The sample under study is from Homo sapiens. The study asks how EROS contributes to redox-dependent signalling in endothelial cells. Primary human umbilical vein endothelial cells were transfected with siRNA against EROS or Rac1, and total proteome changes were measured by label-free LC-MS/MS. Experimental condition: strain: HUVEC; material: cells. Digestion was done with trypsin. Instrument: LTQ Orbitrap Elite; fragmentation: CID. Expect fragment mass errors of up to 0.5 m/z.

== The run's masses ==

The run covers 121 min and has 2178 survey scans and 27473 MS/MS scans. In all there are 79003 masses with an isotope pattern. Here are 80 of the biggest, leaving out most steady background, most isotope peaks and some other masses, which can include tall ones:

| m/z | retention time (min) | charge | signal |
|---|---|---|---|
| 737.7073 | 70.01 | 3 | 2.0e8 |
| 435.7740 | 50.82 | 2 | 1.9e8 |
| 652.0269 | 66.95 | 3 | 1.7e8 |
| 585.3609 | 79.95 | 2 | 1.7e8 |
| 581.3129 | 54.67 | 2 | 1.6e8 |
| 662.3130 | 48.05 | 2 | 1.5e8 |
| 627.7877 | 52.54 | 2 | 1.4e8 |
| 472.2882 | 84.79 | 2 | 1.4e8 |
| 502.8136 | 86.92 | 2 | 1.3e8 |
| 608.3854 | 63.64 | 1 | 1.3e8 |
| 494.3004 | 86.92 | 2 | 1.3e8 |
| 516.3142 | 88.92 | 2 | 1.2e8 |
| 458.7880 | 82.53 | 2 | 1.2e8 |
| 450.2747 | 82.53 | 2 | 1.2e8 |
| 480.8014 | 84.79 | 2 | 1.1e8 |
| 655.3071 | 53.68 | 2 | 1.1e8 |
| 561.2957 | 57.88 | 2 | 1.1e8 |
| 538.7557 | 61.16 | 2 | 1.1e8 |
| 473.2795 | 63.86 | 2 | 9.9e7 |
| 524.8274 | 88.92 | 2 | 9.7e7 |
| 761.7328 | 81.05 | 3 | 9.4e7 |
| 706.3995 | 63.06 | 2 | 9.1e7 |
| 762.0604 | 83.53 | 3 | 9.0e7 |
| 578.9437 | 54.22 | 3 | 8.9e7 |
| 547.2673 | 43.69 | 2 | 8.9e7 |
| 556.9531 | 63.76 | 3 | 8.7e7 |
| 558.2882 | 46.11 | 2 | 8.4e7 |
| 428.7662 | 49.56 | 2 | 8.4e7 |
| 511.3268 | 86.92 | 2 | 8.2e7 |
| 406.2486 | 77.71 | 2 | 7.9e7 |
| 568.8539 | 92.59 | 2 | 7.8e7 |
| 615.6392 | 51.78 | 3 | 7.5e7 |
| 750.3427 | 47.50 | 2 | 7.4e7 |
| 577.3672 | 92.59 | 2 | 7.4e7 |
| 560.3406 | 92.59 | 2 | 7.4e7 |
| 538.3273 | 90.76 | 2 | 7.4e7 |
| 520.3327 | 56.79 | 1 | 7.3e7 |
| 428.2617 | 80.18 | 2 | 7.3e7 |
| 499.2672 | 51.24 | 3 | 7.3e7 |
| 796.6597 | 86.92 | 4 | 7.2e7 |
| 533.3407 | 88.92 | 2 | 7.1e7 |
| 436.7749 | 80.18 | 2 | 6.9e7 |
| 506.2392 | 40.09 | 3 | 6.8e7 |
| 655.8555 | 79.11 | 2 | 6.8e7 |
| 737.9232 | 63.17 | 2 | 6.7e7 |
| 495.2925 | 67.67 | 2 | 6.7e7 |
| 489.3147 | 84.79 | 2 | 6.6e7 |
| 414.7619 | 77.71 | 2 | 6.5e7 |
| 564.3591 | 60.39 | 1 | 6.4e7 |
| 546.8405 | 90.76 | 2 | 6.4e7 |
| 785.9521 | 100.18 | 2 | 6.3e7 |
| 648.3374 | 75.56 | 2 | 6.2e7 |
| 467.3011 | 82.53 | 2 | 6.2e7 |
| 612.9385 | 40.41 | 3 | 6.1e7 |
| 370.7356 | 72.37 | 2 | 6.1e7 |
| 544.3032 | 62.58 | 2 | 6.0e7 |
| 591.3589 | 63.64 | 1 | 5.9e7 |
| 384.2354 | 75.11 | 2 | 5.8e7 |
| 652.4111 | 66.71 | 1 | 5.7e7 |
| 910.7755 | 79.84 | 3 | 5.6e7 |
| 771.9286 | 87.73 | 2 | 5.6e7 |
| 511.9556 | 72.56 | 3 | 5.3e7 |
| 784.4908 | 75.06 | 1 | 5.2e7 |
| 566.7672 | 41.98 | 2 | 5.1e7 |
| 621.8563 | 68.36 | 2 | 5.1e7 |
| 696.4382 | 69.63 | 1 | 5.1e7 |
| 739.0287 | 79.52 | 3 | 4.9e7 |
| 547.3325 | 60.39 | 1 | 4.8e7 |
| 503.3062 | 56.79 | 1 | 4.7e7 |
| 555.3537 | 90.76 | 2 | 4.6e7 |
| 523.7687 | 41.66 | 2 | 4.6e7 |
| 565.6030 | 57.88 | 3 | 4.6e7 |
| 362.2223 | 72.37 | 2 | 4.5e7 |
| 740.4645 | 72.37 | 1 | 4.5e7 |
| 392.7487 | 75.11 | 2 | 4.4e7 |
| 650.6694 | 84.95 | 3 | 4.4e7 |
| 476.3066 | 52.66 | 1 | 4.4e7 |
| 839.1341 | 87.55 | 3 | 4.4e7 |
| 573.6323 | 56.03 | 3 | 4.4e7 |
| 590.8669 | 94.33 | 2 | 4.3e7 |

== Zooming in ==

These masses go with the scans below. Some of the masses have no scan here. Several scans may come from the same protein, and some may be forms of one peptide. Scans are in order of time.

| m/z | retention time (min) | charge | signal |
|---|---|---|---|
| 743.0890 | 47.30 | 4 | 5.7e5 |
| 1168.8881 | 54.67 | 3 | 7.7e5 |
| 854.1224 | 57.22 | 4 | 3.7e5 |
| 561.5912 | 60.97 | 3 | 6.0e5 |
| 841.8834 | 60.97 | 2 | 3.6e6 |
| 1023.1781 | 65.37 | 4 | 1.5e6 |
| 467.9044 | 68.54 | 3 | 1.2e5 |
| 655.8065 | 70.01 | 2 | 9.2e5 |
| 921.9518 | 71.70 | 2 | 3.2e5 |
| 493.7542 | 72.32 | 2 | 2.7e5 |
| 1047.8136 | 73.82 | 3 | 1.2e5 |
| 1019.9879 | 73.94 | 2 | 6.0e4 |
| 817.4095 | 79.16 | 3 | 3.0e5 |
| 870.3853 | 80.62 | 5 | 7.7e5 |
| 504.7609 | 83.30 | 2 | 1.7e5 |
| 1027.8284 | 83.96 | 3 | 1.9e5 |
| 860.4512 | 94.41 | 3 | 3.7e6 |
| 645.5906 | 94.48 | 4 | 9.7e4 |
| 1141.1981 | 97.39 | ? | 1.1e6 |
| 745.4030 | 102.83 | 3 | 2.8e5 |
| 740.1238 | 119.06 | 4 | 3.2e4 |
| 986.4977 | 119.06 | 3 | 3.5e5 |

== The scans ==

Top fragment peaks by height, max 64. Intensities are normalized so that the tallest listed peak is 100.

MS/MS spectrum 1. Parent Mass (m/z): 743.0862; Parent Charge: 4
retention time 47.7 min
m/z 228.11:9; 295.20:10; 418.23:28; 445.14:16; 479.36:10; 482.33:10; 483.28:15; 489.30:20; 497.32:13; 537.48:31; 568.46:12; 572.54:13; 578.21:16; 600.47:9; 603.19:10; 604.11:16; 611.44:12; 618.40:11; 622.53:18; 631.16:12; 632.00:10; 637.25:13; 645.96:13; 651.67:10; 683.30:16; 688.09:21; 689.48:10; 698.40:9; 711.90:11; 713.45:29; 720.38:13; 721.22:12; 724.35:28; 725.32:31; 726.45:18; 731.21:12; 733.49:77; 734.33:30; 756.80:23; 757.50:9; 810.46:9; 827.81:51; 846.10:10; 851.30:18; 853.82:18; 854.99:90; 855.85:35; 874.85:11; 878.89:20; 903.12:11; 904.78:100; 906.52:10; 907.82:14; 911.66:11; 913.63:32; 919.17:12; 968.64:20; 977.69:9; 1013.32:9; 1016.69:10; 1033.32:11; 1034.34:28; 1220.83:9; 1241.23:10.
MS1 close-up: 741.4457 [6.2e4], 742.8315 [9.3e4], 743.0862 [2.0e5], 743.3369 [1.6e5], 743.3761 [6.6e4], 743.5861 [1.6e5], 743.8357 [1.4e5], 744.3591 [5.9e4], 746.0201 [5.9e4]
ID: FPDREENAVHSTEPVVQEN(deam)GDEAGEGR (confidence 0.85)
Marked peaks: 418.23 [y4] | 489.30 [y5] | 618.40 [y6] | 733.49 [y7] | 1034.34 [y10] | 756.80 [b13++] | 537.48 [b14+++] | 854.99 [b15++] | 904.78 [b16++] | 968.64 [b17++] | 1241.23 [b22++] | 827.81 [b22+++] | 913.63 [b25+++] | 734.33 [y7 isotope]

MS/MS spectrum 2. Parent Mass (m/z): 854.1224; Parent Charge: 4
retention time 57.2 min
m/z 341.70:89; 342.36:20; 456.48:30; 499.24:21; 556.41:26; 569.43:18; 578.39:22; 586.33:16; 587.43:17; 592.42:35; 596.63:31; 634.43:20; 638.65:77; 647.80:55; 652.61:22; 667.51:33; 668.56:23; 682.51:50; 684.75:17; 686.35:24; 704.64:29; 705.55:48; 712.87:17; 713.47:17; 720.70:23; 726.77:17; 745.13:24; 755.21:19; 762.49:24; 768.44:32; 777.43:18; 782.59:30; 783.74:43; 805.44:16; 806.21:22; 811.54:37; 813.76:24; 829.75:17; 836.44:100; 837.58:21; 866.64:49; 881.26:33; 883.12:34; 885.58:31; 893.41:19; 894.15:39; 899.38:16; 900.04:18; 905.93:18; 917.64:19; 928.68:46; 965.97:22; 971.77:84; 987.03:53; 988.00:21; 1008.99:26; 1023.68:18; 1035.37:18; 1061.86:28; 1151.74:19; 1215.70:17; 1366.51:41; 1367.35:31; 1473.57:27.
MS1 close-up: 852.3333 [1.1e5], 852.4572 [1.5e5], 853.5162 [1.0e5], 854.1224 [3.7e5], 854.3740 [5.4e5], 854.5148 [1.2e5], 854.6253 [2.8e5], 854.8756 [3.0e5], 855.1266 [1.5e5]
ID: ELLQESQEEEEEEEEEMPSKDPSPEPPSR (confidence 0.90)
Marked peaks: 456.48 [y4] | 682.51 [y6] | 777.43 [y14++] | 1215.70 [b10] | 1366.51 [b23++] | 811.54 [b7-NH3] | 647.80 [y17+++ or y12++] | 866.64 [y8 or b14++]

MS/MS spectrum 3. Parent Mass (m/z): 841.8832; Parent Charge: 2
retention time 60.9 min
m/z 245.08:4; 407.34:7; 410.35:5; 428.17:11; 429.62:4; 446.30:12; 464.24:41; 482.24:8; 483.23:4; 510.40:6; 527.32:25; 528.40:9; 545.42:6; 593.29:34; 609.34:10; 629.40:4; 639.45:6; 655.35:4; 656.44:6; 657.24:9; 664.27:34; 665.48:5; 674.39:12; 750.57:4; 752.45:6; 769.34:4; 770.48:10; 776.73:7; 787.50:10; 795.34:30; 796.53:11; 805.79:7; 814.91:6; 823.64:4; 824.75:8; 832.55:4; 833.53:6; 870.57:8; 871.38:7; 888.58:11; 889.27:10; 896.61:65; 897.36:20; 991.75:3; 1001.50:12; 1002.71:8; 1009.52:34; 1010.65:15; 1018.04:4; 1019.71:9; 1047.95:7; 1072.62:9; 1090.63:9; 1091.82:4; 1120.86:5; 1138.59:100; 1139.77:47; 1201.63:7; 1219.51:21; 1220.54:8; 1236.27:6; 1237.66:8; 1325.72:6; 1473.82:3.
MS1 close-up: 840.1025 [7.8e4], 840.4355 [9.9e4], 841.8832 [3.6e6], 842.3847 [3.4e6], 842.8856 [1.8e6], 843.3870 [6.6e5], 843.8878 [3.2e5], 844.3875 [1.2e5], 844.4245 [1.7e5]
ID: DENSVELTMAEGPYK (confidence 0.99)
Marked peaks: 407.34 [y3] | 464.24 [y4] | 593.29 [y5] | 664.27 [y6] | 795.34 [y7] | 896.61 [y8] | 1009.52 [y9] | 1138.59 [y10] | 1237.66 [y11] | 245.08 [b2] | 545.42 [b5] | 674.39 [b6] | 787.50 [b7] | 888.58 [b8] | 1019.71 [b9] | 1090.63 [b10] | 1219.51 [b11] | 428.17 [b4-H2O] | 527.32 [b5-H2O] | 656.44 [b6-H2O] | 657.24 [b6-NH3] | 769.34 [b7-H2O] | 770.48 [b7-NH3] | 870.57 [b8-H2O] | 1001.50 [b9-H2O] | 1072.62 [b10-H2O] | 1201.63 [b11-H2O] | 446.30 [b4 or y4-H2O] | 528.40 [b5-H2O isotope] | 796.53 [y7 isotope] | 1010.65 [y9 isotope] | 1091.82 [b10 isotope] | 1139.77 [y10 isotope] | 1220.54 [b11 isotope]

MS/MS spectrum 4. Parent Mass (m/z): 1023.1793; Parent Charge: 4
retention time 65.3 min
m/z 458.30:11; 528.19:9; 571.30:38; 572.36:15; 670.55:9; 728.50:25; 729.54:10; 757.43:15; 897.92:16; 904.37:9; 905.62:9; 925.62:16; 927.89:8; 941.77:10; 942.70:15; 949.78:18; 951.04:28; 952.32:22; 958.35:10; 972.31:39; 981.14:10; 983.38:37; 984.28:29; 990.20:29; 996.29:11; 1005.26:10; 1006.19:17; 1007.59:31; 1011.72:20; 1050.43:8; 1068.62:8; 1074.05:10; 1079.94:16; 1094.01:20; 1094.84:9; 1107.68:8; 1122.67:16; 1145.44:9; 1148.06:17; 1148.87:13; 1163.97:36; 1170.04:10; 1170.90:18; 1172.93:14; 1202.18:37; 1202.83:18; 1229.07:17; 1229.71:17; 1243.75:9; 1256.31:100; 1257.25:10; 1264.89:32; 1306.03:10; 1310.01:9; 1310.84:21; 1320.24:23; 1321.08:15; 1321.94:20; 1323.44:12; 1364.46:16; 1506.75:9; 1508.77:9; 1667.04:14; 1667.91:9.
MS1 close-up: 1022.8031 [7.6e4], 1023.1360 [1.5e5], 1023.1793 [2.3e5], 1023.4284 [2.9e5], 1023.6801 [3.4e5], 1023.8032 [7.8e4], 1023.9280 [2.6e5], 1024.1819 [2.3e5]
ID: no peptide assigned

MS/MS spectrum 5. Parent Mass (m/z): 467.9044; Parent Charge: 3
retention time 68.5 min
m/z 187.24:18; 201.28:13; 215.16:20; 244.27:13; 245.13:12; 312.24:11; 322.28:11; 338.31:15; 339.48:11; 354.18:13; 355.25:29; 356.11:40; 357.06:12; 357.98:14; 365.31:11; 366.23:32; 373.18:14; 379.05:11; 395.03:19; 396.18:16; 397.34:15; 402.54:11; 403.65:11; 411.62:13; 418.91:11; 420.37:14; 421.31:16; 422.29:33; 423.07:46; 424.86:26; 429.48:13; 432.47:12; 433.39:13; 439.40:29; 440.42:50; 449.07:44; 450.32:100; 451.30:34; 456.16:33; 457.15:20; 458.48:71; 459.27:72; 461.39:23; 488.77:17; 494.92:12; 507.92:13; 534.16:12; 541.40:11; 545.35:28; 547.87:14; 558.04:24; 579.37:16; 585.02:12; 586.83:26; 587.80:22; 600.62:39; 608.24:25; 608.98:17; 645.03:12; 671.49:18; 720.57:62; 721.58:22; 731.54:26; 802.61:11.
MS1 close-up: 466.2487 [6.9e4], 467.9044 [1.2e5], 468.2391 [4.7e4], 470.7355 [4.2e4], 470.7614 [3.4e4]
ID: GEGEGQIWGLVEK (confidence 0.95)
Marked peaks: 545.35 [y5] | 731.54 [y6] | 366.23 [y6++] | 423.07 [y7++] | 608.24 [y11++] | 373.18 [b4] | 429.48 [b8++]

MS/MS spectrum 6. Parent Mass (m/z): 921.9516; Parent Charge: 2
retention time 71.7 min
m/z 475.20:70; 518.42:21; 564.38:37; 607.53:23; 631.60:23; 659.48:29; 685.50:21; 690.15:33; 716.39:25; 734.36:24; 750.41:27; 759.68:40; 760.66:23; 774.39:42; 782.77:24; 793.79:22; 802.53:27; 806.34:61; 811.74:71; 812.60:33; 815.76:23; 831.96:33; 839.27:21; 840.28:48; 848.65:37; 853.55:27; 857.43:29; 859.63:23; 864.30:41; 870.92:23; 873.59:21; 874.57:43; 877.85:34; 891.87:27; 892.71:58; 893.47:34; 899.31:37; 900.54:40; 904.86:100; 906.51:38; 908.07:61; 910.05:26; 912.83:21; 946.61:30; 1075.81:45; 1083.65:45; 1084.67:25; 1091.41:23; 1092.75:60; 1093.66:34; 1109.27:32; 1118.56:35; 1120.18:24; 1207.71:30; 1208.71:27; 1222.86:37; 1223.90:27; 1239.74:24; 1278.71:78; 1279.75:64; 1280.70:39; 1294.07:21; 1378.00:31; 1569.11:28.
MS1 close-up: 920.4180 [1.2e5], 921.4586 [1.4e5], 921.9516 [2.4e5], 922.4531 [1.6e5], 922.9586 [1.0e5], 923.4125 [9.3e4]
ID: YGPFVADFADKLN(deam)EQK (confidence 0.15) / YGPFVADFADKLNEQK isolated at M+1 (confidence 0.15) / YGPFVADFADKLNEQ(deam)K (confidence 0.05)
Marked peaks under the best match: 946.61 [y8] | 1093.66 [y9] | 1279.75 [y11] | 690.15 [y12++] | 564.38 [b5] | 750.41 [b7] | 1083.65 [b10] | 857.43 [y7-H2O] | 631.60 [y11-H2O++] | 607.53 [a6] | 912.83 [p-H2O++] | 1084.67 [b10 isotope] | 1280.70 [y11 isotope]

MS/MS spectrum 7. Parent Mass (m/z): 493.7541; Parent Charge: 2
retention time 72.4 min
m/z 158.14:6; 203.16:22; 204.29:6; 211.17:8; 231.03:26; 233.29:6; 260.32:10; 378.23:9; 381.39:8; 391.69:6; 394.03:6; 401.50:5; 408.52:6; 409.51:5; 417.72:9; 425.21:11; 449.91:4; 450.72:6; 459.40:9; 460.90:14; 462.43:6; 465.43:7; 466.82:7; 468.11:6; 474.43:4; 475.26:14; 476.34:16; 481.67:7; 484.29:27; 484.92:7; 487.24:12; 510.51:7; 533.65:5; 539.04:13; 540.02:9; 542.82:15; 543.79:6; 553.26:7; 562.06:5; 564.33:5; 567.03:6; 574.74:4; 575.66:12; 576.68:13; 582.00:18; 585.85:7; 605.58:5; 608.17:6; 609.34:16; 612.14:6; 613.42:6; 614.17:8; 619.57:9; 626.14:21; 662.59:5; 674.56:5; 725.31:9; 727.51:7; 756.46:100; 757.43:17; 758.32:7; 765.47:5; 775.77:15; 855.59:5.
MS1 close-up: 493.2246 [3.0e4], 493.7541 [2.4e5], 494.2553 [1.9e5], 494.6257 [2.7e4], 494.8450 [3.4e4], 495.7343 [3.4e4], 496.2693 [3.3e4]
ID: MVFFSDLK (confidence 0.99)
Marked peaks: 260.32 [y2] | 462.43 [y4] | 609.34 [y5] | 756.46 [y6] | 855.59 [y7] | 231.03 [b2] | 378.23 [b3] | 203.16 [a2] | 757.43 [y6 isotope]

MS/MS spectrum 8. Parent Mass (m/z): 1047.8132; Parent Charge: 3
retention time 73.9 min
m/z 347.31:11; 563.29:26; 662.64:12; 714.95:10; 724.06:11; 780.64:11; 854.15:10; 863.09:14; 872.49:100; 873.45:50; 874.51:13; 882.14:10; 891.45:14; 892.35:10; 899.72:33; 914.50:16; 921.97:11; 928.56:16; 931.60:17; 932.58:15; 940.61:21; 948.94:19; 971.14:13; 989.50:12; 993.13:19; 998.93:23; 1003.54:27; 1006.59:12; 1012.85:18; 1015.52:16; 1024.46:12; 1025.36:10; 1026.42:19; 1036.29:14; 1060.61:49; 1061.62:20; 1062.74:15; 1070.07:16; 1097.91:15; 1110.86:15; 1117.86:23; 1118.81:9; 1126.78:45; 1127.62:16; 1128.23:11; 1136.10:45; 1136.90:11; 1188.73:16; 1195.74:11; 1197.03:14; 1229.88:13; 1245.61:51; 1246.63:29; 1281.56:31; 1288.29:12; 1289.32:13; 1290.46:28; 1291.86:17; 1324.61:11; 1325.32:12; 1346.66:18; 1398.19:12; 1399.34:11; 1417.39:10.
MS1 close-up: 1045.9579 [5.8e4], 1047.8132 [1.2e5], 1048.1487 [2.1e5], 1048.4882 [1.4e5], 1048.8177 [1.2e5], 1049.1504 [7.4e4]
ID: SQHVN(deam)GGVMNGLEQSEEVGQGMPLVSEGDR (confidence 0.50) / SQHVNGGVMN(deam)GLEQSEEVGQGMPLVSEGDR (confidence 0.35)
Marked peaks under the best match: 347.31 [y3] | 563.29 [y5] | 872.49 [y8] | 1003.54 [y9] | 1060.61 [y10] | 1188.73 [y11] | 1245.61 [y12] | 1288.29 [y25++] | 1324.61 [b13] | 899.72 [b17++] | 948.94 [b18++] | 1070.07 [b21++] | 1290.46 [b25++] | 1398.19 [b27++] | 1126.78 [b22-H2O++] | 873.45 [y8 isotope] | 1061.62 [y10 isotope] | 1246.63 [y12 isotope]

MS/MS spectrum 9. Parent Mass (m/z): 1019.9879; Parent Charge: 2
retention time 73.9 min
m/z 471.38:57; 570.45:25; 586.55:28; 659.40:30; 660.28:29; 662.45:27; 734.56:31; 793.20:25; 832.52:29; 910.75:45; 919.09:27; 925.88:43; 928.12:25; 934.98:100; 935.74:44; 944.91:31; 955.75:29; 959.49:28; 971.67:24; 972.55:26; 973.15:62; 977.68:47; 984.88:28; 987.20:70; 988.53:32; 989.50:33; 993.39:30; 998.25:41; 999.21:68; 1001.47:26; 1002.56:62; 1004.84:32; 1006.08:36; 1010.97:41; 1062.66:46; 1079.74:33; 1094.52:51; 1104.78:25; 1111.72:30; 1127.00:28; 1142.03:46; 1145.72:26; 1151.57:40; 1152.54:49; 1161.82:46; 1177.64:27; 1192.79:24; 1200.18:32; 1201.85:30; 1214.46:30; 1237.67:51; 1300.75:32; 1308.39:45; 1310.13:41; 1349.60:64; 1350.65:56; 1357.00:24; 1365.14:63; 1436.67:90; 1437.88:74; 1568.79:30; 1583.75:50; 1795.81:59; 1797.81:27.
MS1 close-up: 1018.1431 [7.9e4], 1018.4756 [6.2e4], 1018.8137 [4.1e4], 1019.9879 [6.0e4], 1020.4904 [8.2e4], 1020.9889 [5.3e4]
ID: VAVGEFSGDDTEDFVAGVPK (confidence 0.99)
Marked peaks: 471.38 [y5] | 570.45 [y6] | 832.52 [y8] | 1062.66 [y10] | 1177.64 [y11] | 1349.60 [y13] | 1436.67 [y14] | 1583.75 [y15] | 934.98 [y18++] | 1568.79 [b15] | 1795.81 [b18] | 959.49 [b10-H2O] | 662.45 [a7] | 1010.97 [p-H2O++] | 1350.65 [y13 isotope]

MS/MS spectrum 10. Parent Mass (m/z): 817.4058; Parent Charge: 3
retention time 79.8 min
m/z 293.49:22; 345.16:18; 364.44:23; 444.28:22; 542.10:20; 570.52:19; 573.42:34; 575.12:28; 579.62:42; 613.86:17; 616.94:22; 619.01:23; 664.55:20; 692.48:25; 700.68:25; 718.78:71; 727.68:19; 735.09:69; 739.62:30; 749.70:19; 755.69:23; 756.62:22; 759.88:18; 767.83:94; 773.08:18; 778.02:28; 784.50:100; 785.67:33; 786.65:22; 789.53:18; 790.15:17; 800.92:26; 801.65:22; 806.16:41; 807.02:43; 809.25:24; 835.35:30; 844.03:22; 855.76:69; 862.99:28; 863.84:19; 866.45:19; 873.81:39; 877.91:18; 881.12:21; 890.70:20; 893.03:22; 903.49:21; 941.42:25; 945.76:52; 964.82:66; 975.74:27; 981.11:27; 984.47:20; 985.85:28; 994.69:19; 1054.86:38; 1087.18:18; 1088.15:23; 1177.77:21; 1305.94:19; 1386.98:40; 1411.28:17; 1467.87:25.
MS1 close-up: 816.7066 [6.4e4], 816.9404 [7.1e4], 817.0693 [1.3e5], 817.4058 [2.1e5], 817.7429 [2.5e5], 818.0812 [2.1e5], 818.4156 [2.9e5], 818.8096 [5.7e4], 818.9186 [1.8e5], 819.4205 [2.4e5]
ID: VNLAICLQGTSGPDPTTVYVDMR (confidence 0.60)
Marked peaks: 984.47 [y8] | 579.62 [b12++] | 784.50 [b16++] | 835.35 [b17++] | 866.45 [y7-NH3] | 789.53 [y15-H2O++] | 570.52 [b12-H2O++] | 619.01 [b13-H2O++]

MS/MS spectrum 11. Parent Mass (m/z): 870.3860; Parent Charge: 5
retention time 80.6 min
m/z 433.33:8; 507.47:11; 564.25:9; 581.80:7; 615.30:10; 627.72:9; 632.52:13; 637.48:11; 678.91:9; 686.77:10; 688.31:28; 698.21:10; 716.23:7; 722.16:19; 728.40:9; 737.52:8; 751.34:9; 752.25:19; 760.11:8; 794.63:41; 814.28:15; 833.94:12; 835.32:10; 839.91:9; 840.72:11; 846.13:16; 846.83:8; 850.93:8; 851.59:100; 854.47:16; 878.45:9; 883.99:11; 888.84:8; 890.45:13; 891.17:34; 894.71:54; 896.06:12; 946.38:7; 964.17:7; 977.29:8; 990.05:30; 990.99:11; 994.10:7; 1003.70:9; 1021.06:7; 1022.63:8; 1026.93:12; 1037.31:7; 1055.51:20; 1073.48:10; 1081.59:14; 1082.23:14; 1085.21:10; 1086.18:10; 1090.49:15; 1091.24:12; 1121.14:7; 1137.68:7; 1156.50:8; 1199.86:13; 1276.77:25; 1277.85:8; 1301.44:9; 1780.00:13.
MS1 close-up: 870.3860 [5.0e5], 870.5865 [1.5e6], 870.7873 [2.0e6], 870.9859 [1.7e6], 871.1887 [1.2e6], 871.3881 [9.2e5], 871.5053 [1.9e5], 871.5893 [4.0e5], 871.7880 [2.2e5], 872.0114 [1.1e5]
ID: MSCM[+15.9949]DNKDGSCSVEYIPYEAGTYSLNVTYGGHQVPGSPFK (confidence 0.45) / M[+15.9949]SCMDNKDGSCSVEYIPYEAGTYSLNVTYGGHQVPGSPFK (confidence 0.40)
Marked peaks under the best match: 632.52 [y6] | 637.48 [y12++] | 737.52 [y14++] | 794.63 [y15++] | 850.93 [y16++] | 1055.51 [y20++] | 1090.49 [y21++] | 698.21 [b6] | 752.25 [b14++] | 833.94 [b15++] | 890.45 [b16++] | 1199.86 [b22++] | 615.30 [y6-NH3] | 1081.59 [y21-H2O++] | 894.71 [y17++ or y25+++] | 1085.21 [b19++ or b10]

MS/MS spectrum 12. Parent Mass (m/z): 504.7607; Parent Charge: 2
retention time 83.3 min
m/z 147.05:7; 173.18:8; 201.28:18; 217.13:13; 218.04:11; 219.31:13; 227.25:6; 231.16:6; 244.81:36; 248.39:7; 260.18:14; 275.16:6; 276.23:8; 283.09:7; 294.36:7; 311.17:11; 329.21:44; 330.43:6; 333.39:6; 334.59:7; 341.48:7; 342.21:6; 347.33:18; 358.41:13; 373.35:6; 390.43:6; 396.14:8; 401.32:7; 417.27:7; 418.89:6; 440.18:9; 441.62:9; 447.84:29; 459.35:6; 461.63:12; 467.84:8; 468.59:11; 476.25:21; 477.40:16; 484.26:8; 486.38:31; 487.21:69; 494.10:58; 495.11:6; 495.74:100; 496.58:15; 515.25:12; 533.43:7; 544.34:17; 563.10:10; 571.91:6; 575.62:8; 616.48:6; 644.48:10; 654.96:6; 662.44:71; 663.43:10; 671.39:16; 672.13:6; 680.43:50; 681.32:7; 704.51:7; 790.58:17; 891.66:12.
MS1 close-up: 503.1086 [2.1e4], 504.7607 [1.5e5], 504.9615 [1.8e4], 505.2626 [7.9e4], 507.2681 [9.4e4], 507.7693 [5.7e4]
ID: SLQWFGATV (confidence 0.99)
Marked peaks: 219.31 [y2] | 347.33 [y4] | 494.10 [y5] | 680.43 [y6] | 201.28 [b2] | 329.21 [b3] | 515.25 [b4] | 662.44 [b5] | 790.58 [b7] | 891.66 [b8] | 311.17 [b3-H2O] | 644.48 [b5-H2O] | 173.18 [a2] | 495.74 [p-H2O++] | 495.11 [y5 isotope] | 663.43 [b5 isotope] | 681.32 [y6 isotope]

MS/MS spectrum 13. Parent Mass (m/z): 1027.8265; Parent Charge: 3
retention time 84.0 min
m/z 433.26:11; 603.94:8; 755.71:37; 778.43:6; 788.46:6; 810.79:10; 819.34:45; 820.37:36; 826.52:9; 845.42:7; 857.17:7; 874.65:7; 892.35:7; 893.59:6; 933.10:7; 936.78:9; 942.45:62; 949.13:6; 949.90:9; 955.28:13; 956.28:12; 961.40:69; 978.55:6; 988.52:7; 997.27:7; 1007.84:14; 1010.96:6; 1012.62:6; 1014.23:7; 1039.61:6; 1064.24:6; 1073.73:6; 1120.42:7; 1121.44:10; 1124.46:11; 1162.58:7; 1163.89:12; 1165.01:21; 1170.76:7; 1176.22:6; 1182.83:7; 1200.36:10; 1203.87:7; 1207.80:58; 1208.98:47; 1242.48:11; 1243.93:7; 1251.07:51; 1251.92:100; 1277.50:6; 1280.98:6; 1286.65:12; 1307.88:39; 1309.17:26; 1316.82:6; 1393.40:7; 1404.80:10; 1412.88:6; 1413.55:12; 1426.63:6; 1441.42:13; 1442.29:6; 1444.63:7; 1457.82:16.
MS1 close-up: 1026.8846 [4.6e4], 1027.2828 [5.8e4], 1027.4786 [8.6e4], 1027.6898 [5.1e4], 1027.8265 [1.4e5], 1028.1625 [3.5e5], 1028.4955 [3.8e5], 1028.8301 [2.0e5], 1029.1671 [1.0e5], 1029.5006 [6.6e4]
ID: SIGPLLSSSDNFLLKPQNYDNSEEEER (confidence 0.99)
Marked peaks: 433.26 [y3] | 1007.84 [y8] | 1170.76 [y9] | 819.34 [y13++] | 1207.80 [y20++] | 1251.07 [y21++] | 1307.88 [y22++] | 942.45 [y24+++] | 1441.42 [y25++] | 961.40 [y25+++] | 755.71 [b8] | 874.65 [y7-H2O] | 810.79 [y13-H2O++] | 1242.48 [y21-H2O++] | 826.52 [b16-H2O++]

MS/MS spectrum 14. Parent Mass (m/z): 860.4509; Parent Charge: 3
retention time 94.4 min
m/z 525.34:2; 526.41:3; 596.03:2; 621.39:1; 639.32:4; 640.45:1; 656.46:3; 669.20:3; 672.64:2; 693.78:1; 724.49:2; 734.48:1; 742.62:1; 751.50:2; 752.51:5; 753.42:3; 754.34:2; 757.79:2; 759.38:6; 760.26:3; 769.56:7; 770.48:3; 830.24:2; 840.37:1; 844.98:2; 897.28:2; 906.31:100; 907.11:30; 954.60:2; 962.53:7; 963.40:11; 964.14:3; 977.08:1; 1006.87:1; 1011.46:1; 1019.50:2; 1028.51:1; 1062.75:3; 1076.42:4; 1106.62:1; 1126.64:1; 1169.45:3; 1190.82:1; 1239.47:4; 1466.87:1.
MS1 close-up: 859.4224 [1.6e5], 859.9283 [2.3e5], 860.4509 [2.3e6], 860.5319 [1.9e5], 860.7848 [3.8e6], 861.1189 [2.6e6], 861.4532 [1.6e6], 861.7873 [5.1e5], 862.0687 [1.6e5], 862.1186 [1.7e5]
ID: IEDANLIPPVPDDKFQDLVDAVR (confidence 0.99)
Marked peaks: 596.03 [y10++] | 906.31 [y16++] | 962.53 [y17++] | 1076.42 [y19++] | 1169.45 [y21++] | 656.46 [b6] | 525.34 [b5-H2O] | 526.41 [b5-NH3] | 639.32 [b6-NH3] | 752.51 [b7-NH3] | 640.45 [b6-NH3 isotope] | 753.42 [b7-NH3 isotope]

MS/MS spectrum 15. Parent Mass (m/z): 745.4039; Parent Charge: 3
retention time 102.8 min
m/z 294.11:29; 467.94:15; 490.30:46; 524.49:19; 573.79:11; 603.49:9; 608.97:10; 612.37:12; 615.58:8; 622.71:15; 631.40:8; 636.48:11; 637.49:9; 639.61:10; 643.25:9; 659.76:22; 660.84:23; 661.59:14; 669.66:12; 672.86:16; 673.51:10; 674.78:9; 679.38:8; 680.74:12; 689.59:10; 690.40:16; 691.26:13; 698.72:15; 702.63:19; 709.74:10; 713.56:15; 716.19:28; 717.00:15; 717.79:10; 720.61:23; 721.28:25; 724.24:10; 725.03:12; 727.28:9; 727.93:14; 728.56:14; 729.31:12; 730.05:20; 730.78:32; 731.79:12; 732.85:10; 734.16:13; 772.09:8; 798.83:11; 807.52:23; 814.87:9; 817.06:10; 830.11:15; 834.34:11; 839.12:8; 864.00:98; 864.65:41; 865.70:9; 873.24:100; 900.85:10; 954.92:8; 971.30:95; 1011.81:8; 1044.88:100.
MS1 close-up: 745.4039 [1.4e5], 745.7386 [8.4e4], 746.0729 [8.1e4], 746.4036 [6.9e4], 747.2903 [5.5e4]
ID: HHGPQTLYLPVTLSSIPVFQ (confidence 0.99)
Marked peaks: 294.11 [y2] | 490.30 [y4] | 603.49 [y5] | 690.40 [y6] | 467.94 [b8++] | 524.49 [b9++] | 672.86 [b12++] | 729.31 [b13++] | 873.24 [b16++] | 971.30 [b18++] | 1044.88 [b19++] | 864.00 [b16-H2O++]

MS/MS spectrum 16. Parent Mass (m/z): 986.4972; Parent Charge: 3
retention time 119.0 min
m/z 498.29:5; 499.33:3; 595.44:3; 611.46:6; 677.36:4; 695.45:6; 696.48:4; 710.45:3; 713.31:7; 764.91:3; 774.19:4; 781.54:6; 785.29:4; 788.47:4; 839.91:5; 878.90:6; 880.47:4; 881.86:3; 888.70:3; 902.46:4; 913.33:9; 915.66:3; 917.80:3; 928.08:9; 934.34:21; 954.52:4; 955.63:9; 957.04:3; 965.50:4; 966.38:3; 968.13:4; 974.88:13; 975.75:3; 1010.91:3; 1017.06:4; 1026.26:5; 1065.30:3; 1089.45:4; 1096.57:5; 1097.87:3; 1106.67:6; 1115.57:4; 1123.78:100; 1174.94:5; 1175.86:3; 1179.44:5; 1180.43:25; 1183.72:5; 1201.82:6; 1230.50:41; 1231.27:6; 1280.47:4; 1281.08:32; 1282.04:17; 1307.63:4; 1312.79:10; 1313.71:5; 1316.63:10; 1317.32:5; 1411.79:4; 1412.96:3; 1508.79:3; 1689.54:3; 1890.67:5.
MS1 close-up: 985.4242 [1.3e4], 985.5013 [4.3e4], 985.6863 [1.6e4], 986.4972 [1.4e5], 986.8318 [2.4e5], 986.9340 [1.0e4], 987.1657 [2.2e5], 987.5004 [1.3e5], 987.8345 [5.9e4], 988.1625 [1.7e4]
ID: TGPAATTLPDGAAAESLVESSEVAVIGFFK and a sodium ion in place of a proton (+21.982 Da), position not fixed by the fragments (confidence 0.90)
Marked peaks: 498.29 [y4] | 611.46 [y5] | 710.45 [y6] | 781.54 [y7] | 880.47 [y8] | 1183.72 [y11] | 1017.06 [y20++] | 1281.08 [y25++] | 713.31 [b8] | 1411.79 [b16] | 974.88 [b21++] | 695.45 [b8-H2O] | 1106.67 [b13-H2O] | 1115.57 [b24-H2O++] | 954.52 [a11] | 1230.50 [y24++ or b26++] | 1316.63 [y26++ or y12-H2O] | 1412.96 [b16 isotope]

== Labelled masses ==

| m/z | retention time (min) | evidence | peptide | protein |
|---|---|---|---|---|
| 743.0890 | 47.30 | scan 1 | FPDREENAVHSTEPVVQEN(deam)GDEAGEGR | HDLBP |
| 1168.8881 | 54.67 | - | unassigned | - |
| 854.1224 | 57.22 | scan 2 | ELLQESQEEEEEEEEEMPSKDPSPEPPSR | P3H3 |
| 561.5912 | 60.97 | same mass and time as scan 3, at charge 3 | DENSVELTMAEGPYK | GANAB |
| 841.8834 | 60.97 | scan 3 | DENSVELTMAEGPYK | GANAB |
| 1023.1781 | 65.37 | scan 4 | unassigned | - |
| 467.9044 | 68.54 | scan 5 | GEGEGQIWGLVEK | NES |
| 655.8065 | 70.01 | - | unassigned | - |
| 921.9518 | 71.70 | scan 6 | YGPFVADFADKLN(deam)EQK (only a guess) | ATP5PB, if the peptide is right |
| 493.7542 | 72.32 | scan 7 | MVFFSDLK | THBS1 |
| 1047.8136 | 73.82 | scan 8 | SQHVN(deam)GGVMNGLEQSEEVGQGMPLVSEGDR (site uncertain) | NES |
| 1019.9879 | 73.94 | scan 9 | VAVGEFSGDDTEDFVAGVPK | ITGA5 |
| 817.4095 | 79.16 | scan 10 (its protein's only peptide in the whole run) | VNLAICLQGTSGPDPTTVYVDMR (uncertain) | DIP2C, if the peptide is right (rests on one peptide) |
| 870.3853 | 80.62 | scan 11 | MSCM[+15.9949]DNKDGSCSVEYIPYEAGTYSLNVTYGGHQVPGSPFK (site uncertain) | FLNA |
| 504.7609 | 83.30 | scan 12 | SLQWFGATV | ITGA5 |
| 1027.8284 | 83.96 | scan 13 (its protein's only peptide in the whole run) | SIGPLLSSSDNFLLKPQNYDNSEEEER | ADGRL4 (rests on one peptide) |
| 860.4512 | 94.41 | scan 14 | IEDANLIPPVPDDKFQDLVDAVR | THBS1 |
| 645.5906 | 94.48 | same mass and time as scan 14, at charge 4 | IEDANLIPPVPDDKFQDLVDAVR | THBS1 |
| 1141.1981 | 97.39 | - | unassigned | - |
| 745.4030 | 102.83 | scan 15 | HHGPQTLYLPVTLSSIPVFQ | GANAB |
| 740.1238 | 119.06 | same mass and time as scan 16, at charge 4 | TGPAATTLPDGAAAESLVESSEVAVIGFFK and a sodium ion in place of a proton (+21.982 Da), position not fixed by the fragments | P4HB |
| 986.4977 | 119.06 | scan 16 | TGPAATTLPDGAAAESLVESSEVAVIGFFK plus a sodium ion in place of a proton (+21.982 Da), site not determined | P4HB |

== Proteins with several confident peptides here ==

- Scans 3 and 15: 2 peptides of Neutral alpha-glucosidase AB (GANAB, Q14697). These scans cover residues 134-148 and 785-804 of its 944 residues.
- Scans 5 and 8: 2 peptides of Nestin (NES, P48681). These scans cover residues 495-507 and 1546-1575 of its 1621 residues.
- Scans 7 and 14: 2 peptides of Thrombospondin-1 (THBS1, P07996). These scans cover residues 61-83 and 1157-1164 of its 1170 residues.
- Scans 9 and 12: 2 peptides of Integrin alpha-5 (ITGA5, P08648). These scans cover residues 138-146 and 276-295 of its 1049 residues.